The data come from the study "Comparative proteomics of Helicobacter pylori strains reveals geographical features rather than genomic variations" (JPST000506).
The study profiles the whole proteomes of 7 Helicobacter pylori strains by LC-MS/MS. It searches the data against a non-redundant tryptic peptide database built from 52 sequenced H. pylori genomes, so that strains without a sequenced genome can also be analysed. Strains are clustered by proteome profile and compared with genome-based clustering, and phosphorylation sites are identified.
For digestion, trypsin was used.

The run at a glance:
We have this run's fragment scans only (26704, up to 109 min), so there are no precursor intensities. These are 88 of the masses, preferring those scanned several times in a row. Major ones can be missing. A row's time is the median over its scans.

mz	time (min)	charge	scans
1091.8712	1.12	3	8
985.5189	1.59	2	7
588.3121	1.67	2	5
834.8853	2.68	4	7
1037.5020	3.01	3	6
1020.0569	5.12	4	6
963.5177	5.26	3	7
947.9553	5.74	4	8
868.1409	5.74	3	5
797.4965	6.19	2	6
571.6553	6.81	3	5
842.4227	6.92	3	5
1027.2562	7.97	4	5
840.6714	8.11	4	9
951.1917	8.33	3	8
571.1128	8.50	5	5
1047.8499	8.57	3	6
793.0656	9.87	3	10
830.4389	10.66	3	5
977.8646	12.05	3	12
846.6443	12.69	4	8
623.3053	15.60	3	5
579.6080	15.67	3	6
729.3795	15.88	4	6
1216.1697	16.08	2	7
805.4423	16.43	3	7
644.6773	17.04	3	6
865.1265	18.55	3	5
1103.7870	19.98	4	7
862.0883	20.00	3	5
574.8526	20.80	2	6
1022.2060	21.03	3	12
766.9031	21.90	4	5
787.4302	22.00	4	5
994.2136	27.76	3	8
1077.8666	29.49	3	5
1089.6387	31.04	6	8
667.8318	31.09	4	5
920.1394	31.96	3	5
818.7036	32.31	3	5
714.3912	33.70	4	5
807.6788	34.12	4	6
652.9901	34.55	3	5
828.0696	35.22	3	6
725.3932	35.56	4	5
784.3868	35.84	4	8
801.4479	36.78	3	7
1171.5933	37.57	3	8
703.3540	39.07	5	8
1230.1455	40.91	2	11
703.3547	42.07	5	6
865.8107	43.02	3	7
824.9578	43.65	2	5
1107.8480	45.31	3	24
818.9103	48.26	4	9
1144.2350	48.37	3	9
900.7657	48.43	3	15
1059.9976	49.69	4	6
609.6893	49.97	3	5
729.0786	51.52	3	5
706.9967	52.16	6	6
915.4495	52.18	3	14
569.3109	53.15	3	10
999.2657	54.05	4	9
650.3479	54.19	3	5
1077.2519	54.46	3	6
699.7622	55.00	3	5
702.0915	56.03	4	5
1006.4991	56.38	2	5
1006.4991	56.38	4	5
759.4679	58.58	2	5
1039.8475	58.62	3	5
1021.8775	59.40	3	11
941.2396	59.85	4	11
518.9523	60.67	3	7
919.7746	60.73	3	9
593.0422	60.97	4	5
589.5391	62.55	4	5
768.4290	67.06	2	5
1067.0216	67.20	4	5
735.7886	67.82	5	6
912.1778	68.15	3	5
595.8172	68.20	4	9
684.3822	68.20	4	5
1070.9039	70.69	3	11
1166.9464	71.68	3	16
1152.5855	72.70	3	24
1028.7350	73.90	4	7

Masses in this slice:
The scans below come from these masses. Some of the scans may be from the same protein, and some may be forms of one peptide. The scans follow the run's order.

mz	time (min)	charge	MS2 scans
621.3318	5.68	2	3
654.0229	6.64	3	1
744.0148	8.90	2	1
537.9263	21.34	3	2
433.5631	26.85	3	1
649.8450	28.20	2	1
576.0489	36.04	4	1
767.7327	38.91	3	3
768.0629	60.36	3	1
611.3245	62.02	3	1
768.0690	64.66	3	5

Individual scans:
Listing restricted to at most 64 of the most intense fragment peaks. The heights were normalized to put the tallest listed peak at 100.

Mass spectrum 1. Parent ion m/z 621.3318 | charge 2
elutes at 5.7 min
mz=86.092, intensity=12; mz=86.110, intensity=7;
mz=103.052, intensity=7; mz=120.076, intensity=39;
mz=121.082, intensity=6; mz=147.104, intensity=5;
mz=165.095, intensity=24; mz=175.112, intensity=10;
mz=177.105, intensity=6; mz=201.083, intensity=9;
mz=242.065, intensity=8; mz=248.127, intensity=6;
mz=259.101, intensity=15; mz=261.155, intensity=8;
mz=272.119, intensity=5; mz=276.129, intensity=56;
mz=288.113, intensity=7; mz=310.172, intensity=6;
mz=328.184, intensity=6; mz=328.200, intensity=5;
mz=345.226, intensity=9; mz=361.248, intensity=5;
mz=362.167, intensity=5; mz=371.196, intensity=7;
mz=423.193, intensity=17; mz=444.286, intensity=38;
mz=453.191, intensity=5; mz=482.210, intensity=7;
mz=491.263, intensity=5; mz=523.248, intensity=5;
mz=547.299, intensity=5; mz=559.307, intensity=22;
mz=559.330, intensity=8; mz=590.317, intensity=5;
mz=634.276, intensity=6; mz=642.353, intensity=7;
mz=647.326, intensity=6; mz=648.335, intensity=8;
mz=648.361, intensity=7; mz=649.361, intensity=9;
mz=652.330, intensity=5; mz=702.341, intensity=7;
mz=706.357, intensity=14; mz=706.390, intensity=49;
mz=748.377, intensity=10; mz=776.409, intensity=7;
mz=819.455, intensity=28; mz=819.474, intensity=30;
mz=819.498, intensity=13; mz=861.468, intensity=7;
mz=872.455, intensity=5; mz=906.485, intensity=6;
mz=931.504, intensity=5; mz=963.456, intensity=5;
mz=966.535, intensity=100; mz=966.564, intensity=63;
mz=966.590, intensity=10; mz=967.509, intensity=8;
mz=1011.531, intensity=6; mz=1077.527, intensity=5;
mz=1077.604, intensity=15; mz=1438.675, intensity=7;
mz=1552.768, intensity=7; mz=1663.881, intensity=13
Matches:
- FQFLFDVGLR: near certain
Fragment assignments:
mz=86.092, intensity=12, ion=n/a; mz=86.110, intensity=7, ion=n/a;
mz=103.052, intensity=7, ion=n/a; mz=120.076, intensity=39, ion=n/a;
mz=121.082, intensity=6, ion=n/a; mz=147.104, intensity=5, ion=n/a;
mz=165.095, intensity=24, ion=n/a; mz=175.112, intensity=10, ion=n/a;
mz=177.105, intensity=6, ion=n/a; mz=201.083, intensity=9, ion=n/a;
mz=242.065, intensity=8, ion=n/a; mz=248.127, intensity=6, ion=n/a;
mz=259.101, intensity=15, ion=b2-NH3; mz=261.155, intensity=8, ion=int FL;
mz=272.119, intensity=5, ion=int DVG; mz=276.129, intensity=56, ion=b2;
mz=288.113, intensity=7, ion=n/a; mz=310.172, intensity=6, ion=n/a;
mz=328.184, intensity=6, ion=n/a; mz=328.200, intensity=5, ion=y3-NH3;
mz=345.226, intensity=9, ion=y3; mz=361.248, intensity=5, ion=n/a;
mz=362.167, intensity=5, ion=int FDV; mz=371.196, intensity=7, ion=n/a;
mz=423.193, intensity=17, ion=b3; mz=444.286, intensity=38, ion=y4;
mz=453.191, intensity=5, ion=n/a; mz=482.210, intensity=7, ion=n/a;
mz=491.263, intensity=5, ion=n/a; mz=523.248, intensity=5, ion=int FLFD;
mz=547.299, intensity=5, ion=n/a; mz=559.307, intensity=22, ion=n/a;
mz=559.330, intensity=8, ion=y5; mz=590.317, intensity=5, ion=n/a;
mz=634.276, intensity=6, ion=n/a; mz=642.353, intensity=7, ion=n/a;
mz=647.326, intensity=6, ion=n/a; mz=648.335, intensity=8, ion=n/a;
mz=648.361, intensity=7, ion=n/a; mz=649.361, intensity=9, ion=n/a;
mz=652.330, intensity=5, ion=n/a; mz=702.341, intensity=7, ion=n/a;
mz=706.357, intensity=14, ion=n/a; mz=706.390, intensity=49, ion=y6;
mz=748.377, intensity=10, ion=n/a; mz=776.409, intensity=7, ion=n/a;
mz=819.455, intensity=28, ion=n/a; mz=819.474, intensity=30, ion=y7;
mz=819.498, intensity=13, ion=n/a; mz=861.468, intensity=7, ion=n/a;
mz=872.455, intensity=5, ion=n/a; mz=906.485, intensity=6, ion=n/a;
mz=931.504, intensity=5, ion=n/a; mz=963.456, intensity=5, ion=n/a;
mz=966.535, intensity=100, ion=y8; mz=966.564, intensity=63, ion=n/a;
mz=966.590, intensity=10, ion=n/a; mz=967.509, intensity=8, ion=n/a;
mz=1011.531, intensity=6, ion=n/a; mz=1077.527, intensity=5, ion=n/a;
mz=1077.604, intensity=15, ion=y9-NH3; mz=1438.675, intensity=7, ion=n/a;
mz=1552.768, intensity=7, ion=n/a; mz=1663.881, intensity=13, ion=n/a

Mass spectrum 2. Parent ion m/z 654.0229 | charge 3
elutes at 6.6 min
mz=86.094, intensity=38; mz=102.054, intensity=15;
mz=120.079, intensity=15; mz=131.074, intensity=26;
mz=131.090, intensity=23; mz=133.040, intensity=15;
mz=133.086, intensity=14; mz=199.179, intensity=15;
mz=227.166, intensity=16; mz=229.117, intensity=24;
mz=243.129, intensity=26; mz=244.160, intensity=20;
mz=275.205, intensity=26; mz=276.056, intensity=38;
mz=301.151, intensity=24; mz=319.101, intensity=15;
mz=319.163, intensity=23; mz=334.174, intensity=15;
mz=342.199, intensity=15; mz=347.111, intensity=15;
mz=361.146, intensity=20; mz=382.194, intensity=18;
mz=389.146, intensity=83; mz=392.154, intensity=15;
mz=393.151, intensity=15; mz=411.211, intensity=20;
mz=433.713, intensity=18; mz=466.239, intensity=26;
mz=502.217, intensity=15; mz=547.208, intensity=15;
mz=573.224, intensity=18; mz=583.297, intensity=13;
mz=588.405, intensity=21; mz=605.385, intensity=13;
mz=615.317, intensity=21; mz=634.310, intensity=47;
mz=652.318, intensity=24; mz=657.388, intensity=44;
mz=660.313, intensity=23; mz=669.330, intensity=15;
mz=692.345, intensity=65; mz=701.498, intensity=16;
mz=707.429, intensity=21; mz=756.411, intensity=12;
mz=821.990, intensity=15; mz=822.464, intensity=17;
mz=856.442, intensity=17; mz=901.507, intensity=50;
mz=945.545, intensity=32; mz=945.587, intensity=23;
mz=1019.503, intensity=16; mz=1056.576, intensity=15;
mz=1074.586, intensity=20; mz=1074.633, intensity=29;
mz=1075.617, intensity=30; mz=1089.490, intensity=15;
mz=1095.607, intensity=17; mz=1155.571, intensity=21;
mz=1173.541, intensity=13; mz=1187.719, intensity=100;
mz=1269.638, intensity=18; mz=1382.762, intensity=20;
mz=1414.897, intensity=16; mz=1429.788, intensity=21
Matches:
- SAC(+57.02)DILLLEEDLSLLKK: near certain
Fragment assignments:
mz=86.094, intensity=38, ion=L/I immonium; mz=102.054, intensity=15, ion=E immonium;
mz=120.079, intensity=15, ion=n/a; mz=131.074, intensity=26, ion=n/a;
mz=131.090, intensity=23, ion=n/a; mz=133.040, intensity=15, ion=C(cam) immonium;
mz=133.086, intensity=14, ion=n/a; mz=199.179, intensity=15, ion=n/a;
mz=227.166, intensity=16, ion=n/a; mz=229.117, intensity=24, ion=n/a;
mz=243.129, intensity=26, ion=n/a; mz=244.160, intensity=20, ion=n/a;
mz=275.205, intensity=26, ion=y2; mz=276.056, intensity=38, ion=n/a;
mz=301.151, intensity=24, ion=n/a; mz=319.101, intensity=15, ion=b3;
mz=319.163, intensity=23, ion=n/a; mz=334.174, intensity=15, ion=n/a;
mz=342.199, intensity=15, ion=int DIL; mz=347.111, intensity=15, ion=n/a;
mz=361.146, intensity=20, ion=n/a; mz=382.194, intensity=18, ion=n/a;
mz=389.146, intensity=83, ion=int C(+57.02)DI; mz=392.154, intensity=15, ion=n/a;
mz=393.151, intensity=15, ion=n/a; mz=411.211, intensity=20, ion=n/a;
mz=433.713, intensity=18, ion=n/a; mz=466.239, intensity=26, ion=n/a;
mz=502.217, intensity=15, ion=n/a; mz=547.208, intensity=15, ion=b5;
mz=573.224, intensity=18, ion=n/a; mz=583.297, intensity=13, ion=n/a;
mz=588.405, intensity=21, ion=y5; mz=605.385, intensity=13, ion=n/a;
mz=615.317, intensity=21, ion=n/a; mz=634.310, intensity=47, ion=n/a;
mz=652.318, intensity=24, ion=n/a; mz=657.388, intensity=44, ion=n/a;
mz=660.313, intensity=23, ion=b6; mz=669.330, intensity=15, ion=n/a;
mz=692.345, intensity=65, ion=n/a; mz=701.498, intensity=16, ion=y6;
mz=707.429, intensity=21, ion=y12²⁺; mz=756.411, intensity=12, ion=n/a;
mz=821.990, intensity=15, ion=n/a; mz=822.464, intensity=17, ion=n/a;
mz=856.442, intensity=17, ion=n/a; mz=901.507, intensity=50, ion=y15²⁺;
mz=945.545, intensity=32, ion=y8; mz=945.587, intensity=23, ion=n/a;
mz=1019.503, intensity=16, ion=n/a; mz=1056.576, intensity=15, ion=y9-H2O;
mz=1074.586, intensity=20, ion=y9; mz=1074.633, intensity=29, ion=n/a;
mz=1075.617, intensity=30, ion=n/a; mz=1089.490, intensity=15, ion=n/a;
mz=1095.607, intensity=17, ion=n/a; mz=1155.571, intensity=21, ion=n/a;
mz=1173.541, intensity=13, ion=n/a; mz=1187.719, intensity=100, ion=y10;
mz=1269.638, intensity=18, ion=n/a; mz=1382.762, intensity=20, ion=n/a;
mz=1414.897, intensity=16, ion=n/a; mz=1429.788, intensity=21, ion=n/a

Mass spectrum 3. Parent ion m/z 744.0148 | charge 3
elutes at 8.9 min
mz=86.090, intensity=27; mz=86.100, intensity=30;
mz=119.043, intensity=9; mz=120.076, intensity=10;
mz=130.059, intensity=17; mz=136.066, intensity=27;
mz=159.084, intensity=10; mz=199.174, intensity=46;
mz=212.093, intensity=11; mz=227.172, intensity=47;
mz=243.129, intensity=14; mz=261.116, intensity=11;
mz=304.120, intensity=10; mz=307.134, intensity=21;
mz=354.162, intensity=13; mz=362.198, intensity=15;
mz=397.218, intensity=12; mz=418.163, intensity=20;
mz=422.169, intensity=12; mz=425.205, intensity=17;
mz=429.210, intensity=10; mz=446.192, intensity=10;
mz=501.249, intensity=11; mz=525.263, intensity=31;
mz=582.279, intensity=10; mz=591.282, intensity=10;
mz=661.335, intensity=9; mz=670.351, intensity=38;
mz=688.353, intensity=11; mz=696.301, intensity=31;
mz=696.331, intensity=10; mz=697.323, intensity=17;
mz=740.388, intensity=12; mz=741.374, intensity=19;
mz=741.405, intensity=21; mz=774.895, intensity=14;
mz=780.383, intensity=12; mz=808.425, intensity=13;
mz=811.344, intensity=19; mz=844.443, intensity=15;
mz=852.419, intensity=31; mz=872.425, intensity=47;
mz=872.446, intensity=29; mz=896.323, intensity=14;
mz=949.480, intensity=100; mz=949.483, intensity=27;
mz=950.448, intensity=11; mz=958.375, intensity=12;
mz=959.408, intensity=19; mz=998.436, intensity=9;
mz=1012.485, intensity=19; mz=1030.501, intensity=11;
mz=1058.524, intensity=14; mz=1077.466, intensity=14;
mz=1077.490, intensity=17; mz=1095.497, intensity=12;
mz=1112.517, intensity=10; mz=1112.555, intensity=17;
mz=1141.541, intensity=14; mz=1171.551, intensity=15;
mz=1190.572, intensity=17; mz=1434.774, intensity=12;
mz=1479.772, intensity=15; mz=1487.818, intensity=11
Matches:
- (+57.02)-RVLEDAMWTLFDPYEC(+57.02)K: long shot
- RVLE(+57.02)DAMWTLFDPYEC(+57.02)K: long shot
- RVLED(+57.02)AMWTLFDPYEC(+57.02)K: long shot
The doubt is over which residue is modified.
Fragment assignments, assuming the first:
mz=86.090, intensity=27, ion=n/a; mz=86.100, intensity=30, ion=n/a;
mz=119.043, intensity=9, ion=n/a; mz=120.076, intensity=10, ion=n/a;
mz=130.059, intensity=17, ion=n/a; mz=136.066, intensity=27, ion=n/a;
mz=159.084, intensity=10, ion=n/a; mz=199.174, intensity=46, ion=n/a;
mz=212.093, intensity=11, ion=n/a; mz=227.172, intensity=47, ion=n/a;
mz=243.129, intensity=14, ion=n/a; mz=261.116, intensity=11, ion=n/a;
mz=304.120, intensity=10, ion=n/a; mz=307.134, intensity=21, ion=y2;
mz=354.162, intensity=13, ion=n/a; mz=362.198, intensity=15, ion=b6-H2O²⁺;
mz=397.218, intensity=12, ion=n/a; mz=418.163, intensity=20, ion=y3-H2O;
mz=422.169, intensity=12, ion=n/a; mz=425.205, intensity=17, ion=n/a;
mz=429.210, intensity=10, ion=n/a; mz=446.192, intensity=10, ion=n/a;
mz=501.249, intensity=11, ion=n/a; mz=525.263, intensity=31, ion=n/a;
mz=582.279, intensity=10, ion=n/a; mz=591.282, intensity=10, ion=n/a;
mz=661.335, intensity=9, ion=n/a; mz=670.351, intensity=38, ion=b5;
mz=688.353, intensity=11, ion=n/a; mz=696.301, intensity=31, ion=y5;
mz=696.331, intensity=10, ion=n/a; mz=697.323, intensity=17, ion=n/a;
mz=740.388, intensity=12, ion=n/a; mz=741.374, intensity=19, ion=b6;
mz=741.405, intensity=21, ion=n/a; mz=774.895, intensity=14, ion=n/a;
mz=780.383, intensity=12, ion=n/a; mz=808.425, intensity=13, ion=n/a;
mz=811.344, intensity=19, ion=y6; mz=844.443, intensity=15, ion=n/a;
mz=852.419, intensity=31, ion=n/a; mz=872.425, intensity=47, ion=b7;
mz=872.446, intensity=29, ion=n/a; mz=896.323, intensity=14, ion=n/a;
mz=949.480, intensity=100, ion=n/a; mz=949.483, intensity=27, ion=n/a;
mz=950.448, intensity=11, ion=y15-H2O²⁺; mz=958.375, intensity=12, ion=y7;
mz=959.408, intensity=19, ion=y15²⁺; mz=998.436, intensity=9, ion=n/a;
mz=1012.485, intensity=19, ion=n/a; mz=1030.501, intensity=11, ion=a8;
mz=1058.524, intensity=14, ion=b8; mz=1077.466, intensity=14, ion=n/a;
mz=1077.490, intensity=17, ion=n/a; mz=1095.497, intensity=12, ion=n/a;
mz=1112.517, intensity=10, ion=n/a; mz=1112.555, intensity=17, ion=n/a;
mz=1141.541, intensity=14, ion=b9-H2O; mz=1171.551, intensity=15, ion=n/a;
mz=1190.572, intensity=17, ion=n/a; mz=1434.774, intensity=12, ion=n/a;
mz=1479.772, intensity=15, ion=n/a; mz=1487.818, intensity=11, ion=n/a

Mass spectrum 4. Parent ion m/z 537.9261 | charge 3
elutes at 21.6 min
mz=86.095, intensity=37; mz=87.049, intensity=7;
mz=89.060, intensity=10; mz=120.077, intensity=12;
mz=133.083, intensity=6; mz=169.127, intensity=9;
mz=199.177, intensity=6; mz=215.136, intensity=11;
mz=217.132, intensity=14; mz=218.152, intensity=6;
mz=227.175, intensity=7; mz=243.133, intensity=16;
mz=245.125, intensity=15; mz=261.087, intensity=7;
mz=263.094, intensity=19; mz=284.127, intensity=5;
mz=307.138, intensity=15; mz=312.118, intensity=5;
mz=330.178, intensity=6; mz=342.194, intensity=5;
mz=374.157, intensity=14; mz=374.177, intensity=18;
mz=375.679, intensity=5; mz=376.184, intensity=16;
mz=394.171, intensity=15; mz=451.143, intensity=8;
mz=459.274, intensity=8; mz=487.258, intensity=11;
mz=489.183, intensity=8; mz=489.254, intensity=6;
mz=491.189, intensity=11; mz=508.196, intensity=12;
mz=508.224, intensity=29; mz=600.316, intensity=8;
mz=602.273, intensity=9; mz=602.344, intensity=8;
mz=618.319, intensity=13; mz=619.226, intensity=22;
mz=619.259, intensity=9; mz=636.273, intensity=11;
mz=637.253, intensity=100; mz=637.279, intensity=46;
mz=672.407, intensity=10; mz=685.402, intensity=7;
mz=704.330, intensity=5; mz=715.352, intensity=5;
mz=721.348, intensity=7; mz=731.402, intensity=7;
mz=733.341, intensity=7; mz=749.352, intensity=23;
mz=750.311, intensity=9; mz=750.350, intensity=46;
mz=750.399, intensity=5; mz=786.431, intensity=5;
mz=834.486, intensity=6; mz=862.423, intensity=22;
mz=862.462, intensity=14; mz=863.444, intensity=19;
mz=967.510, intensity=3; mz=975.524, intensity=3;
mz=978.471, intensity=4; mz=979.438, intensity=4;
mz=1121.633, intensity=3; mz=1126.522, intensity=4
Matches:
- LMEIFDLIENSC(+57.02)K: near certain
Fragment assignments:
mz=86.095, intensity=37, ion=L/I immonium; mz=87.049, intensity=7, ion=n/a;
mz=89.060, intensity=10, ion=n/a; mz=120.077, intensity=12, ion=n/a;
mz=133.083, intensity=6, ion=n/a; mz=169.127, intensity=9, ion=n/a;
mz=199.177, intensity=6, ion=int LI-CO; mz=215.136, intensity=11, ion=int EI-CO;
mz=217.132, intensity=14, ion=a2; mz=218.152, intensity=6, ion=n/a;
mz=227.175, intensity=7, ion=int LI; mz=243.133, intensity=16, ion=int EI;
mz=245.125, intensity=15, ion=b2; mz=261.087, intensity=7, ion=int ME;
mz=263.094, intensity=19, ion=n/a; mz=284.127, intensity=5, ion=n/a;
mz=307.138, intensity=15, ion=y2; mz=312.118, intensity=5, ion=n/a;
mz=330.178, intensity=6, ion=n/a; mz=342.194, intensity=5, ion=n/a;
mz=374.157, intensity=14, ion=n/a; mz=374.177, intensity=18, ion=b3;
mz=375.679, intensity=5, ion=y6²⁺; mz=376.184, intensity=16, ion=int IFD;
mz=394.171, intensity=15, ion=y3; mz=451.143, intensity=8, ion=n/a;
mz=459.274, intensity=8, ion=n/a; mz=487.258, intensity=11, ion=b4;
mz=489.183, intensity=8, ion=n/a; mz=489.254, intensity=6, ion=n/a;
mz=491.189, intensity=11, ion=y4-NH3; mz=508.196, intensity=12, ion=n/a;
mz=508.224, intensity=29, ion=y4; mz=600.316, intensity=8, ion=n/a;
mz=602.273, intensity=9, ion=n/a; mz=602.344, intensity=8, ion=n/a;
mz=618.319, intensity=13, ion=n/a; mz=619.226, intensity=22, ion=n/a;
mz=619.259, intensity=9, ion=y5-H2O; mz=636.273, intensity=11, ion=n/a;
mz=637.253, intensity=100, ion=y5; mz=637.279, intensity=46, ion=n/a;
mz=672.407, intensity=10, ion=n/a; mz=685.402, intensity=7, ion=n/a;
mz=704.330, intensity=5, ion=n/a; mz=715.352, intensity=5, ion=n/a;
mz=721.348, intensity=7, ion=n/a; mz=731.402, intensity=7, ion=n/a;
mz=733.341, intensity=7, ion=y6-NH3; mz=749.352, intensity=23, ion=b6;
mz=750.311, intensity=9, ion=n/a; mz=750.350, intensity=46, ion=y6;
mz=750.399, intensity=5, ion=n/a; mz=786.431, intensity=5, ion=n/a;
mz=834.486, intensity=6, ion=n/a; mz=862.423, intensity=22, ion=b7;
mz=862.462, intensity=14, ion=n/a; mz=863.444, intensity=19, ion=y7;
mz=967.510, intensity=3, ion=n/a; mz=975.524, intensity=3, ion=b8;
mz=978.471, intensity=4, ion=y8; mz=979.438, intensity=4, ion=n/a;
mz=1121.633, intensity=3, ion=n/a; mz=1126.522, intensity=4, ion=n/a

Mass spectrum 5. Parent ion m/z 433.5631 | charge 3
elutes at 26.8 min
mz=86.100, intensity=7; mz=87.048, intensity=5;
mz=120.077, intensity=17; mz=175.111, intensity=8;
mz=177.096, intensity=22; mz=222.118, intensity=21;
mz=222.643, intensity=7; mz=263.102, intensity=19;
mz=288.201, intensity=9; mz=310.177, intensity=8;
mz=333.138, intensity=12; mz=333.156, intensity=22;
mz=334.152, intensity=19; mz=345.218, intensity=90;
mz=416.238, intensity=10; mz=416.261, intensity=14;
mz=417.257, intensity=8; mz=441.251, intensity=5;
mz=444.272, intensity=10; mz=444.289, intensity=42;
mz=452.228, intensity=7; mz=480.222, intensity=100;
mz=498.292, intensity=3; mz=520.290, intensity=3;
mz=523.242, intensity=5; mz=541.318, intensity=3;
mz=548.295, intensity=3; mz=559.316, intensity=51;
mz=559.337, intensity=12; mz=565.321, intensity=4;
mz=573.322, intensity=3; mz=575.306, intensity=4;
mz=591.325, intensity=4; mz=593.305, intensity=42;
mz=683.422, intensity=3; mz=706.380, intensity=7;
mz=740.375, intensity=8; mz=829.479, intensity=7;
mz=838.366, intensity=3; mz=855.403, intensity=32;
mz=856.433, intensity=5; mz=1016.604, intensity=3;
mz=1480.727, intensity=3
Against scan 1, this peptide measures about 57.02 Da heavier. Shared peaks include scan 1's y3, y4 and y6. Shifted by that mass: scan 1's b2 to 333.156, b3 to 480.222.
Matches:
- (+57.02)-FQFLFDVGLR: likely
Fragment assignments:
mz=86.100, intensity=7, ion=n/a; mz=87.048, intensity=5, ion=n/a;
mz=120.077, intensity=17, ion=F immonium; mz=175.111, intensity=8, ion=n/a;
mz=177.096, intensity=22, ion=n/a; mz=222.118, intensity=21, ion=n/a;
mz=222.643, intensity=7, ion=y4²⁺; mz=263.102, intensity=19, ion=int FD;
mz=288.201, intensity=9, ion=y2; mz=310.177, intensity=8, ion=n/a;
mz=333.138, intensity=12, ion=n/a; mz=333.156, intensity=22, ion=b2;
mz=334.152, intensity=19, ion=n/a; mz=345.218, intensity=90, ion=y3;
mz=416.238, intensity=10, ion=n/a; mz=416.261, intensity=14, ion=n/a;
mz=417.257, intensity=8, ion=n/a; mz=441.251, intensity=5, ion=n/a;
mz=444.272, intensity=10, ion=n/a; mz=444.289, intensity=42, ion=y4;
mz=452.228, intensity=7, ion=a3; mz=480.222, intensity=100, ion=b3;
mz=498.292, intensity=3, ion=n/a; mz=520.290, intensity=3, ion=n/a;
mz=523.242, intensity=5, ion=n/a; mz=541.318, intensity=3, ion=y5-H2O;
mz=548.295, intensity=3, ion=n/a; mz=559.316, intensity=51, ion=y5;
mz=559.337, intensity=12, ion=n/a; mz=565.321, intensity=4, ion=n/a;
mz=573.322, intensity=3, ion=n/a; mz=575.306, intensity=4, ion=b4-H2O;
mz=591.325, intensity=4, ion=n/a; mz=593.305, intensity=42, ion=b4;
mz=683.422, intensity=3, ion=n/a; mz=706.380, intensity=7, ion=y6;
mz=740.375, intensity=8, ion=b5; mz=829.479, intensity=7, ion=n/a;
mz=838.366, intensity=3, ion=b6-NH3; mz=855.403, intensity=32, ion=b6;
mz=856.433, intensity=5, ion=n/a; mz=1016.604, intensity=3, ion=n/a;
mz=1480.727, intensity=3, ion=n/a

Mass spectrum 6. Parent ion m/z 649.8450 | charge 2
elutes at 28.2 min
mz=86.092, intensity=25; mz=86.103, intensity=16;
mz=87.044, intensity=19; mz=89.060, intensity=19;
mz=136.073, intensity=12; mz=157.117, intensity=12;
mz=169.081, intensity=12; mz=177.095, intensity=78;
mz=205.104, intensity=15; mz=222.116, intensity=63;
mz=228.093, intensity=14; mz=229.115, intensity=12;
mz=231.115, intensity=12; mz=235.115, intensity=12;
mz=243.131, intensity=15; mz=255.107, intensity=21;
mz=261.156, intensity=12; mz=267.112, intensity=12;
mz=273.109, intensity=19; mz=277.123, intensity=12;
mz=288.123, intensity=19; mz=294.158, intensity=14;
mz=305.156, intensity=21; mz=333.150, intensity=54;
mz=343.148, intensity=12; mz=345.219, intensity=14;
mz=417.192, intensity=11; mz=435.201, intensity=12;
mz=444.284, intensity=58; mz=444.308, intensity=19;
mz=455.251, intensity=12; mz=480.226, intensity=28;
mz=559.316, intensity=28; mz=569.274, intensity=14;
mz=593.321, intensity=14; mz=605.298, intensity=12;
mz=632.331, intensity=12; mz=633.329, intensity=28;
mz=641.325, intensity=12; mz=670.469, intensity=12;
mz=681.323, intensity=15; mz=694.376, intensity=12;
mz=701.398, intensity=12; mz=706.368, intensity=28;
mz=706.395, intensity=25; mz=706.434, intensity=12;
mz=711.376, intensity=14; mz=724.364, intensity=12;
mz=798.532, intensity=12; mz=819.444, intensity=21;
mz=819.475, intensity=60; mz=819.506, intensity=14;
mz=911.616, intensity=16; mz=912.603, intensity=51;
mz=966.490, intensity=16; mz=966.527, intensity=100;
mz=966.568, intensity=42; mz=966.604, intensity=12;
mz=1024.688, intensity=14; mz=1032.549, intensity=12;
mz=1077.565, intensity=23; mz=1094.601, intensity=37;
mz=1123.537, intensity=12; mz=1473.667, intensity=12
Compared with scan 1, this peptide measures about 57.03 Da heavier. Recurring here: that scan's y3, y4, y5, y6, y7 and y8. Shifted by that mass: that scan's b2 to 333.150, b3 to 480.226.
Matches:
- (+57.02)-FQFLFDVGLR: very likely
Fragment assignments:
mz=86.092, intensity=25, ion=n/a; mz=86.103, intensity=16, ion=n/a;
mz=87.044, intensity=19, ion=n/a; mz=89.060, intensity=19, ion=n/a;
mz=136.073, intensity=12, ion=n/a; mz=157.117, intensity=12, ion=n/a;
mz=169.081, intensity=12, ion=n/a; mz=177.095, intensity=78, ion=a1;
mz=205.104, intensity=15, ion=b1; mz=222.116, intensity=63, ion=n/a;
mz=228.093, intensity=14, ion=n/a; mz=229.115, intensity=12, ion=n/a;
mz=231.115, intensity=12, ion=n/a; mz=235.115, intensity=12, ion=n/a;
mz=243.131, intensity=15, ion=n/a; mz=255.107, intensity=21, ion=n/a;
mz=261.156, intensity=12, ion=int FL; mz=267.112, intensity=12, ion=n/a;
mz=273.109, intensity=19, ion=n/a; mz=277.123, intensity=12, ion=n/a;
mz=288.123, intensity=19, ion=n/a; mz=294.158, intensity=14, ion=n/a;
mz=305.156, intensity=21, ion=a2; mz=333.150, intensity=54, ion=b2;
mz=343.148, intensity=12, ion=n/a; mz=345.219, intensity=14, ion=y3;
mz=417.192, intensity=11, ion=n/a; mz=435.201, intensity=12, ion=n/a;
mz=444.284, intensity=58, ion=y4; mz=444.308, intensity=19, ion=n/a;
mz=455.251, intensity=12, ion=n/a; mz=480.226, intensity=28, ion=b3;
mz=559.316, intensity=28, ion=y5; mz=569.274, intensity=14, ion=n/a;
mz=593.321, intensity=14, ion=b4; mz=605.298, intensity=12, ion=n/a;
mz=632.331, intensity=12, ion=n/a; mz=633.329, intensity=28, ion=n/a;
mz=641.325, intensity=12, ion=precursor-NH3²⁺; mz=670.469, intensity=12, ion=n/a;
mz=681.323, intensity=15, ion=n/a; mz=694.376, intensity=12, ion=n/a;
mz=701.398, intensity=12, ion=n/a; mz=706.368, intensity=28, ion=n/a;
mz=706.395, intensity=25, ion=y6; mz=706.434, intensity=12, ion=n/a;
mz=711.376, intensity=14, ion=n/a; mz=724.364, intensity=12, ion=n/a;
mz=798.532, intensity=12, ion=n/a; mz=819.444, intensity=21, ion=n/a;
mz=819.475, intensity=60, ion=y7; mz=819.506, intensity=14, ion=n/a;
mz=911.616, intensity=16, ion=n/a; mz=912.603, intensity=51, ion=n/a;
mz=966.490, intensity=16, ion=n/a; mz=966.527, intensity=100, ion=y8;
mz=966.568, intensity=42, ion=n/a; mz=966.604, intensity=12, ion=n/a;
mz=1024.688, intensity=14, ion=n/a; mz=1032.549, intensity=12, ion=n/a;
mz=1077.565, intensity=23, ion=y9-NH3; mz=1094.601, intensity=37, ion=y9;
mz=1123.537, intensity=12, ion=n/a; mz=1473.667, intensity=12, ion=n/a

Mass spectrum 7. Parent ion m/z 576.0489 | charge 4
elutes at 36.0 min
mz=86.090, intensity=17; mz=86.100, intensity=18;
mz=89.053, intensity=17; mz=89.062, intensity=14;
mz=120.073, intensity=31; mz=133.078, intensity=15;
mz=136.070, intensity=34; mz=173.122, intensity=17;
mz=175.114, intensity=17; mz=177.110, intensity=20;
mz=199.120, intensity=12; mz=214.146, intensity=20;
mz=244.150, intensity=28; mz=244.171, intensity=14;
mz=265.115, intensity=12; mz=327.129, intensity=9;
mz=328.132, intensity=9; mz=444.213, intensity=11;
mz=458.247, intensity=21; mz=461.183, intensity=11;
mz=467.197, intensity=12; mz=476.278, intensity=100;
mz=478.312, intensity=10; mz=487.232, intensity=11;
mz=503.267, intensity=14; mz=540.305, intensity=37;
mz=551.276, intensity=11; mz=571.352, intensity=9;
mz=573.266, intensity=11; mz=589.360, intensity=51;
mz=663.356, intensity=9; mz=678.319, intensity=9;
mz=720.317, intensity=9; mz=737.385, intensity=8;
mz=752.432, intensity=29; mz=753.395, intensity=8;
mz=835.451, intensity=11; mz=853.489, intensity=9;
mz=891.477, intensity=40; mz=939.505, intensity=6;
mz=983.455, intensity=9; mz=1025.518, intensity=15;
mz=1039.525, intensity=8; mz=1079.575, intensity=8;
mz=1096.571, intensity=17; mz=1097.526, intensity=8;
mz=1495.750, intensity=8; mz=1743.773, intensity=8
Matches:
- SLNAGFFGGIQLAGDTYISTLR: very likely
Fragment assignments:
mz=86.090, intensity=17, ion=n/a; mz=86.100, intensity=18, ion=n/a;
mz=89.053, intensity=17, ion=n/a; mz=89.062, intensity=14, ion=n/a;
mz=120.073, intensity=31, ion=n/a; mz=133.078, intensity=15, ion=n/a;
mz=136.070, intensity=34, ion=n/a; mz=173.122, intensity=17, ion=a2;
mz=175.114, intensity=17, ion=y1; mz=177.110, intensity=20, ion=n/a;
mz=199.120, intensity=12, ion=n/a; mz=214.146, intensity=20, ion=n/a;
mz=244.150, intensity=28, ion=n/a; mz=244.171, intensity=14, ion=n/a;
mz=265.115, intensity=12, ion=n/a; mz=327.129, intensity=9, ion=n/a;
mz=328.132, intensity=9, ion=n/a; mz=444.213, intensity=11, ion=n/a;
mz=458.247, intensity=21, ion=n/a; mz=461.183, intensity=11, ion=n/a;
mz=467.197, intensity=12, ion=n/a; mz=476.278, intensity=100, ion=y4;
mz=478.312, intensity=10, ion=n/a; mz=487.232, intensity=11, ion=n/a;
mz=503.267, intensity=14, ion=n/a; mz=540.305, intensity=37, ion=n/a;
mz=551.276, intensity=11, ion=n/a; mz=571.352, intensity=9, ion=y5-H2O;
mz=573.266, intensity=11, ion=b6-NH3; mz=589.360, intensity=51, ion=y5;
mz=663.356, intensity=9, ion=n/a; mz=678.319, intensity=9, ion=n/a;
mz=720.317, intensity=9, ion=b7-NH3; mz=737.385, intensity=8, ion=b7;
mz=752.432, intensity=29, ion=y6; mz=753.395, intensity=8, ion=n/a;
mz=835.451, intensity=11, ion=y7-H2O; mz=853.489, intensity=9, ion=y7;
mz=891.477, intensity=40, ion=n/a; mz=939.505, intensity=6, ion=n/a;
mz=983.455, intensity=9, ion=n/a; mz=1025.518, intensity=15, ion=y9;
mz=1039.525, intensity=8, ion=n/a; mz=1079.575, intensity=8, ion=y10-NH3;
mz=1096.571, intensity=17, ion=y10; mz=1097.526, intensity=8, ion=n/a;
mz=1495.750, intensity=8, ion=n/a; mz=1743.773, intensity=8, ion=n/a

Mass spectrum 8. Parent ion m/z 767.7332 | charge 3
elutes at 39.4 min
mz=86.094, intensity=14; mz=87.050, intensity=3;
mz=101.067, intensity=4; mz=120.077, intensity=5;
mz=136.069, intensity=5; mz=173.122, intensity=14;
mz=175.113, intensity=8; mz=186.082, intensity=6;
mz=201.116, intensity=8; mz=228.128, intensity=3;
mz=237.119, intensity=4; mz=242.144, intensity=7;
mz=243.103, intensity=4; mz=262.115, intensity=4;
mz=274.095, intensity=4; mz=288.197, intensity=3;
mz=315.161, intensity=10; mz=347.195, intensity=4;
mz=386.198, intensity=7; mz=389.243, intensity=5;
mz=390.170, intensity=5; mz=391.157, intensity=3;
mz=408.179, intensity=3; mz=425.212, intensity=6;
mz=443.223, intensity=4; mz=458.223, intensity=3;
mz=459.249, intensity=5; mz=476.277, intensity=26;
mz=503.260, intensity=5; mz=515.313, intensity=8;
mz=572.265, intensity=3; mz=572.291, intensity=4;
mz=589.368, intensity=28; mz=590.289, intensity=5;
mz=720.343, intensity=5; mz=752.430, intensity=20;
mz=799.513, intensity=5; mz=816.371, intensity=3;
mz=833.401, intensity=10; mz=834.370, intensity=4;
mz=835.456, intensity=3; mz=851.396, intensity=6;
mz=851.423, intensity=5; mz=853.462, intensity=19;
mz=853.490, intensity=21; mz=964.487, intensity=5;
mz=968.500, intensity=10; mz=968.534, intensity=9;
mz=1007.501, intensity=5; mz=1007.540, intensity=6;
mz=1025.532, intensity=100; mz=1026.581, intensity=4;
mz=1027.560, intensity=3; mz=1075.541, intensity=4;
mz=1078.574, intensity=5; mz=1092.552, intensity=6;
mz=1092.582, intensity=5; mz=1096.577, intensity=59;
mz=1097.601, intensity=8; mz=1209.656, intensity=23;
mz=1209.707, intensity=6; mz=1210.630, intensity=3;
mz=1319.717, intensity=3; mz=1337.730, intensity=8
The same neutral mass as scan 7, in a different charge state, but 3 min later. Recurring here: scan 7's y1, y4, y5, y6, y7, y9 and y10.
Matches:
- SLNAGFFGGIQLAGDTYISTLR: near certain
Fragment assignments:
mz=86.094, intensity=14, ion=L/I immonium; mz=87.050, intensity=3, ion=n/a;
mz=101.067, intensity=4, ion=Q immonium; mz=120.077, intensity=5, ion=n/a;
mz=136.069, intensity=5, ion=n/a; mz=173.122, intensity=14, ion=a2;
mz=175.113, intensity=8, ion=y1; mz=186.082, intensity=6, ion=int NA;
mz=201.116, intensity=8, ion=b2; mz=228.128, intensity=3, ion=n/a;
mz=237.119, intensity=4, ion=n/a; mz=242.144, intensity=7, ion=n/a;
mz=243.103, intensity=4, ion=n/a; mz=262.115, intensity=4, ion=int FGG;
mz=274.095, intensity=4, ion=n/a; mz=288.197, intensity=3, ion=y2;
mz=315.161, intensity=10, ion=b3; mz=347.195, intensity=4, ion=n/a;
mz=386.198, intensity=7, ion=b4; mz=389.243, intensity=5, ion=y3;
mz=390.170, intensity=5, ion=int NAGF; mz=391.157, intensity=3, ion=n/a;
mz=408.179, intensity=3, ion=n/a; mz=425.212, intensity=6, ion=b5-H2O;
mz=443.223, intensity=4, ion=b5; mz=458.223, intensity=3, ion=n/a;
mz=459.249, intensity=5, ion=y4-NH3; mz=476.277, intensity=26, ion=y4;
mz=503.260, intensity=5, ion=n/a; mz=515.313, intensity=8, ion=n/a;
mz=572.265, intensity=3, ion=n/a; mz=572.291, intensity=4, ion=b6-H2O;
mz=589.368, intensity=28, ion=y5; mz=590.289, intensity=5, ion=b6;
mz=720.343, intensity=5, ion=b7-NH3; mz=752.430, intensity=20, ion=y6;
mz=799.513, intensity=5, ion=n/a; mz=816.371, intensity=3, ion=n/a;
mz=833.401, intensity=10, ion=b9-H2O; mz=834.370, intensity=4, ion=b9-NH3;
mz=835.456, intensity=3, ion=y7-H2O; mz=851.396, intensity=6, ion=b9;
mz=851.423, intensity=5, ion=n/a; mz=853.462, intensity=19, ion=n/a;
mz=853.490, intensity=21, ion=y7; mz=964.487, intensity=5, ion=b10;
mz=968.500, intensity=10, ion=y8; mz=968.534, intensity=9, ion=n/a;
mz=1007.501, intensity=5, ion=y9-H2O; mz=1007.540, intensity=6, ion=n/a;
mz=1025.532, intensity=100, ion=y9; mz=1026.581, intensity=4, ion=n/a;
mz=1027.560, intensity=3, ion=n/a; mz=1075.541, intensity=4, ion=b11-NH3;
mz=1078.574, intensity=5, ion=y10-H2O; mz=1092.552, intensity=6, ion=b11;
mz=1092.582, intensity=5, ion=n/a; mz=1096.577, intensity=59, ion=y10;
mz=1097.601, intensity=8, ion=n/a; mz=1209.656, intensity=23, ion=y11;
mz=1209.707, intensity=6, ion=n/a; mz=1210.630, intensity=3, ion=n/a;
mz=1319.717, intensity=3, ion=y12-H2O; mz=1337.730, intensity=8, ion=y12

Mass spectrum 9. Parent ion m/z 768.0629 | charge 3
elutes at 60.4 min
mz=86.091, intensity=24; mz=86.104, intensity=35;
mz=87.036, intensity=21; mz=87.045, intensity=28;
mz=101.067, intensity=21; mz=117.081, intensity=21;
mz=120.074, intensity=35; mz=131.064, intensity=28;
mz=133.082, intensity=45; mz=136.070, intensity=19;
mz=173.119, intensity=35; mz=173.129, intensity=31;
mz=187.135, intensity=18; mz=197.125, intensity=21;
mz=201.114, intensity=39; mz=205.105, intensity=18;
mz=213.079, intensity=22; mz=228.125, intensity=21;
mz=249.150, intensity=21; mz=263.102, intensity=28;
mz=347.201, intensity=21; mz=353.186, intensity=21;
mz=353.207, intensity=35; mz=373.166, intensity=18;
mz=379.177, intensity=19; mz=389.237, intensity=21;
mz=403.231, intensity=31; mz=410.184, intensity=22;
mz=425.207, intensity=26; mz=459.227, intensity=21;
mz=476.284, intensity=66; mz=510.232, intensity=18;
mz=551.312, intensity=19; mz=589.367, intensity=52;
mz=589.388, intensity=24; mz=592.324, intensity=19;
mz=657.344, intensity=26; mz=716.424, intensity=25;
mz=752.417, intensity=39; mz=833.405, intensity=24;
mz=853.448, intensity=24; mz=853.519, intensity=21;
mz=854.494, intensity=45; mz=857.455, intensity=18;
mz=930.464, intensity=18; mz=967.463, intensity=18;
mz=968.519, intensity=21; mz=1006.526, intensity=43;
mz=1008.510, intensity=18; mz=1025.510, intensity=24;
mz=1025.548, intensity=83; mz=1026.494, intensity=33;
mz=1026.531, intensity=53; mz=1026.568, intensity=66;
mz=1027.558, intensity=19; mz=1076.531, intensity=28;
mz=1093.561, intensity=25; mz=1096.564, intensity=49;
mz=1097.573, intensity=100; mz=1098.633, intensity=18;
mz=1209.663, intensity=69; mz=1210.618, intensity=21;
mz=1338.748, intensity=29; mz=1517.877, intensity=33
Matches:
- SLNAGFFGGIQLAGDTYISTLR at M+1: toss-up
- SLNAGFFGGIQ(+0.98)LAGDTYISTLR: long shot
- SLN(+0.98)AGFFGGIQLAGDTYISTLR: long shot
Fragment assignments, assuming the first:
mz=86.091, intensity=24, ion=n/a; mz=86.104, intensity=35, ion=n/a;
mz=87.036, intensity=21, ion=n/a; mz=87.045, intensity=28, ion=n/a;
mz=101.067, intensity=21, ion=n/a; mz=117.081, intensity=21, ion=n/a;
mz=120.074, intensity=35, ion=n/a; mz=131.064, intensity=28, ion=n/a;
mz=133.082, intensity=45, ion=n/a; mz=136.070, intensity=19, ion=n/a;
mz=173.119, intensity=35, ion=n/a; mz=173.129, intensity=31, ion=a2;
mz=187.135, intensity=18, ion=n/a; mz=197.125, intensity=21, ion=n/a;
mz=201.114, intensity=39, ion=n/a; mz=205.105, intensity=18, ion=n/a;
mz=213.079, intensity=22, ion=n/a; mz=228.125, intensity=21, ion=n/a;
mz=249.150, intensity=21, ion=n/a; mz=263.102, intensity=28, ion=n/a;
mz=347.201, intensity=21, ion=n/a; mz=353.186, intensity=21, ion=n/a;
mz=353.207, intensity=35, ion=n/a; mz=373.166, intensity=18, ion=n/a;
mz=379.177, intensity=19, ion=n/a; mz=389.237, intensity=21, ion=y3;
mz=403.231, intensity=31, ion=n/a; mz=410.184, intensity=22, ion=n/a;
mz=425.207, intensity=26, ion=b5-H2O; mz=459.227, intensity=21, ion=n/a;
mz=476.284, intensity=66, ion=y4; mz=510.232, intensity=18, ion=n/a;
mz=551.312, intensity=19, ion=n/a; mz=589.367, intensity=52, ion=y5;
mz=589.388, intensity=24, ion=n/a; mz=592.324, intensity=19, ion=n/a;
mz=657.344, intensity=26, ion=n/a; mz=716.424, intensity=25, ion=n/a;
mz=752.417, intensity=39, ion=y6; mz=833.405, intensity=24, ion=b9-H2O;
mz=853.448, intensity=24, ion=y7; mz=853.519, intensity=21, ion=n/a;
mz=854.494, intensity=45, ion=n/a; mz=857.455, intensity=18, ion=n/a;
mz=930.464, intensity=18, ion=n/a; mz=967.463, intensity=18, ion=n/a;
mz=968.519, intensity=21, ion=y8; mz=1006.526, intensity=43, ion=n/a;
mz=1008.510, intensity=18, ion=y9-NH3; mz=1025.510, intensity=24, ion=y9;
mz=1025.548, intensity=83, ion=n/a; mz=1026.494, intensity=33, ion=n/a;
mz=1026.531, intensity=53, ion=n/a; mz=1026.568, intensity=66, ion=n/a;
mz=1027.558, intensity=19, ion=n/a; mz=1076.531, intensity=28, ion=n/a;
mz=1093.561, intensity=25, ion=n/a; mz=1096.564, intensity=49, ion=y10;
mz=1097.573, intensity=100, ion=y10 iso1; mz=1098.633, intensity=18, ion=n/a;
mz=1209.663, intensity=69, ion=y11; mz=1210.618, intensity=21, ion=n/a;
mz=1338.748, intensity=29, ion=n/a; mz=1517.877, intensity=33, ion=n/a

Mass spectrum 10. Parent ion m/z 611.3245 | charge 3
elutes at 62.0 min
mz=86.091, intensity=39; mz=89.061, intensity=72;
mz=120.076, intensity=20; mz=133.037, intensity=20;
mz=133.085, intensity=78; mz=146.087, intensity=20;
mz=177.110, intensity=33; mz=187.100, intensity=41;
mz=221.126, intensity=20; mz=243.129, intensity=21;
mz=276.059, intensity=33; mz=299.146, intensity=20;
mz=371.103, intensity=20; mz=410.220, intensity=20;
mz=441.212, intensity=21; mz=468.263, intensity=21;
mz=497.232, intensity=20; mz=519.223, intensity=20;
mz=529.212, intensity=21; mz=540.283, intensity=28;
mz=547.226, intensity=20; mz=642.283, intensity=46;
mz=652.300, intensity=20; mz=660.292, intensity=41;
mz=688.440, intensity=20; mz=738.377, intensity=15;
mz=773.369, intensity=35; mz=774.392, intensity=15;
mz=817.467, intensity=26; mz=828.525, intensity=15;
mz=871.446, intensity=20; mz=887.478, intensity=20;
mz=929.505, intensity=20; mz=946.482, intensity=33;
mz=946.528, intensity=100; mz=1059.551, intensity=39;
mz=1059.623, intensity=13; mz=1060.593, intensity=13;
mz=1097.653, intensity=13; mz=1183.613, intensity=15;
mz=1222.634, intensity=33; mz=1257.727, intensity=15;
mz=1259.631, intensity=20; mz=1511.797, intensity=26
Matches:
- SAC(+57.02)DILLLEEDLSLLK: very likely
Fragment assignments:
mz=86.091, intensity=39, ion=n/a; mz=89.061, intensity=72, ion=n/a;
mz=120.076, intensity=20, ion=n/a; mz=133.037, intensity=20, ion=n/a;
mz=133.085, intensity=78, ion=n/a; mz=146.087, intensity=20, ion=n/a;
mz=177.110, intensity=33, ion=n/a; mz=187.100, intensity=41, ion=n/a;
mz=221.126, intensity=20, ion=n/a; mz=243.129, intensity=21, ion=n/a;
mz=276.059, intensity=33, ion=n/a; mz=299.146, intensity=20, ion=n/a;
mz=371.103, intensity=20, ion=n/a; mz=410.220, intensity=20, ion=n/a;
mz=441.212, intensity=21, ion=n/a; mz=468.263, intensity=21, ion=n/a;
mz=497.232, intensity=20, ion=n/a; mz=519.223, intensity=20, ion=n/a;
mz=529.212, intensity=21, ion=b5-H2O; mz=540.283, intensity=28, ion=n/a;
mz=547.226, intensity=20, ion=b5; mz=642.283, intensity=46, ion=b6-H2O;
mz=652.300, intensity=20, ion=n/a; mz=660.292, intensity=41, ion=b6;
mz=688.440, intensity=20, ion=y6; mz=738.377, intensity=15, ion=n/a;
mz=773.369, intensity=35, ion=b7; mz=774.392, intensity=15, ion=n/a;
mz=817.467, intensity=26, ion=y7; mz=828.525, intensity=15, ion=n/a;
mz=871.446, intensity=20, ion=n/a; mz=887.478, intensity=20, ion=n/a;
mz=929.505, intensity=20, ion=y8-NH3; mz=946.482, intensity=33, ion=n/a;
mz=946.528, intensity=100, ion=y8; mz=1059.551, intensity=39, ion=n/a;
mz=1059.623, intensity=13, ion=y9; mz=1060.593, intensity=13, ion=n/a;
mz=1097.653, intensity=13, ion=n/a; mz=1183.613, intensity=15, ion=n/a;
mz=1222.634, intensity=33, ion=n/a; mz=1257.727, intensity=15, ion=n/a;
mz=1259.631, intensity=20, ion=b11; mz=1511.797, intensity=26, ion=n/a

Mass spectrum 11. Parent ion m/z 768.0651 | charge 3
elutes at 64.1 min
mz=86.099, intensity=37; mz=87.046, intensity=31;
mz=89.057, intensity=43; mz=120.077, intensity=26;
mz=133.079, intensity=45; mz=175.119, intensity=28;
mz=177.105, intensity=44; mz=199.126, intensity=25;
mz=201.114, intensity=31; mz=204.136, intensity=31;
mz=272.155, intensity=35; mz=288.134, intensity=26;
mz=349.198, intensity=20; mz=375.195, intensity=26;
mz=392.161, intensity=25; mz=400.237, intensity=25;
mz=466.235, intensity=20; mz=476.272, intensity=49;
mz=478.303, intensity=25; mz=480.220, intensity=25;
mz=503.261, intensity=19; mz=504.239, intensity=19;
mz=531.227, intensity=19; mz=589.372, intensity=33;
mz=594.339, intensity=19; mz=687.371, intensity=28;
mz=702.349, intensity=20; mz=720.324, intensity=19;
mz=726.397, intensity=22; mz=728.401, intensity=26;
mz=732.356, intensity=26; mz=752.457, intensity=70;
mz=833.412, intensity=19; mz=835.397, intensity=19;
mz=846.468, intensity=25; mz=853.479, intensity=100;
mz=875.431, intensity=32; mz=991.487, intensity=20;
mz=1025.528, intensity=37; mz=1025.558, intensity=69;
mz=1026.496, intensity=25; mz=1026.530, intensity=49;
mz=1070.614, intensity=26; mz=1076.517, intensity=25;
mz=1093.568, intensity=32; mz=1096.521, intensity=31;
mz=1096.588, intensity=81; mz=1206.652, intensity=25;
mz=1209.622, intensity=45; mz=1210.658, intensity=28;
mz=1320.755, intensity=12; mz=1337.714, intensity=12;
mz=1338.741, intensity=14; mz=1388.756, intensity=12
Matches:
- SLNAGFFGGIQLAGDTYISTLR at M+1: likely
- SLN(+0.98)AGFFGGIQLAGDTYISTLR: long shot
Fragment assignments, assuming the first:
mz=86.099, intensity=37, ion=L/I immonium; mz=87.046, intensity=31, ion=n/a;
mz=89.057, intensity=43, ion=n/a; mz=120.077, intensity=26, ion=n/a;
mz=133.079, intensity=45, ion=n/a; mz=175.119, intensity=28, ion=y1;
mz=177.105, intensity=44, ion=n/a; mz=199.126, intensity=25, ion=n/a;
mz=201.114, intensity=31, ion=n/a; mz=204.136, intensity=31, ion=n/a;
mz=272.155, intensity=35, ion=n/a; mz=288.134, intensity=26, ion=n/a;
mz=349.198, intensity=20, ion=n/a; mz=375.195, intensity=26, ion=n/a;
mz=392.161, intensity=25, ion=n/a; mz=400.237, intensity=25, ion=n/a;
mz=466.235, intensity=20, ion=n/a; mz=476.272, intensity=49, ion=y4;
mz=478.303, intensity=25, ion=n/a; mz=480.220, intensity=25, ion=n/a;
mz=503.261, intensity=19, ion=n/a; mz=504.239, intensity=19, ion=n/a;
mz=531.227, intensity=19, ion=n/a; mz=589.372, intensity=33, ion=y5;
mz=594.339, intensity=19, ion=n/a; mz=687.371, intensity=28, ion=n/a;
mz=702.349, intensity=20, ion=n/a; mz=720.324, intensity=19, ion=b7-NH3;
mz=726.397, intensity=22, ion=n/a; mz=728.401, intensity=26, ion=n/a;
mz=732.356, intensity=26, ion=n/a; mz=752.457, intensity=70, ion=y6;
mz=833.412, intensity=19, ion=b9-H2O; mz=835.397, intensity=19, ion=n/a;
mz=846.468, intensity=25, ion=n/a; mz=853.479, intensity=100, ion=y7;
mz=875.431, intensity=32, ion=n/a; mz=991.487, intensity=20, ion=n/a;
mz=1025.528, intensity=37, ion=y9; mz=1025.558, intensity=69, ion=n/a;
mz=1026.496, intensity=25, ion=n/a; mz=1026.530, intensity=49, ion=y9 iso1;
mz=1070.614, intensity=26, ion=n/a; mz=1076.517, intensity=25, ion=n/a;
mz=1093.568, intensity=32, ion=n/a; mz=1096.521, intensity=31, ion=n/a;
mz=1096.588, intensity=81, ion=y10; mz=1206.652, intensity=25, ion=n/a;
mz=1209.622, intensity=45, ion=y11; mz=1210.658, intensity=28, ion=n/a;
mz=1320.755, intensity=12, ion=n/a; mz=1337.714, intensity=12, ion=y12;
mz=1338.741, intensity=14, ion=n/a; mz=1388.756, intensity=12, ion=n/a

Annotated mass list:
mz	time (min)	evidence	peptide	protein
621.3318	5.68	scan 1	FQFLFDVGLR	alpB
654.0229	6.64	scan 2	SAC(+57.02)DILLLEEDLSLLKK	Copper-transporting ATPase (A0A6F8ES72)
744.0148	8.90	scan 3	(+57.02)-RVLEDAMWTLFDPYEC(+57.02)K (only a guess)	nrdA, if the peptide is right
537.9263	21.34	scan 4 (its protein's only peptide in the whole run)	LMEIFDLIENSC(+57.02)K	Class II aldolase/adducin N-terminal domain-containing protein (A0A2A6SIR8) (rests on one peptide)
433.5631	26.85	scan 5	(+57.02)-FQFLFDVGLR (uncertain)	alpB, if the peptide is right
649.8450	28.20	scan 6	(+57.02)-FQFLFDVGLR	alpB
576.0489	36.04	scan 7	SLNAGFFGGIQLAGDTYISTLR	alpB
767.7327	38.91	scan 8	SLNAGFFGGIQLAGDTYISTLR	alpB
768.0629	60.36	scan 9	SLNAGFFGGIQLAGDTYISTLR at M+1 (modification uncertain)	alpB
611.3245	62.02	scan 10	SAC(+57.02)DILLLEEDLSLLK	Copper-transporting ATPase (A0A6F8ES72)
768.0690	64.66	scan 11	SLNAGFFGGIQLAGDTYISTLR at M+1 (modification uncertain)	alpB

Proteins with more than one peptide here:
- Scans 1, 6, 7, 8, 9 and 11: 2 peptides of Adhesin (alpB, A0PAR3). These scans cover residues 429-450 and 464-473 of its 528 residues. Scan 5 may belong here too.
- Scans 2 and 10: 2 peptides of Copper-transporting ATPase (A0A6F8ES72). These scans cover residues 716-732 of its 793 residues.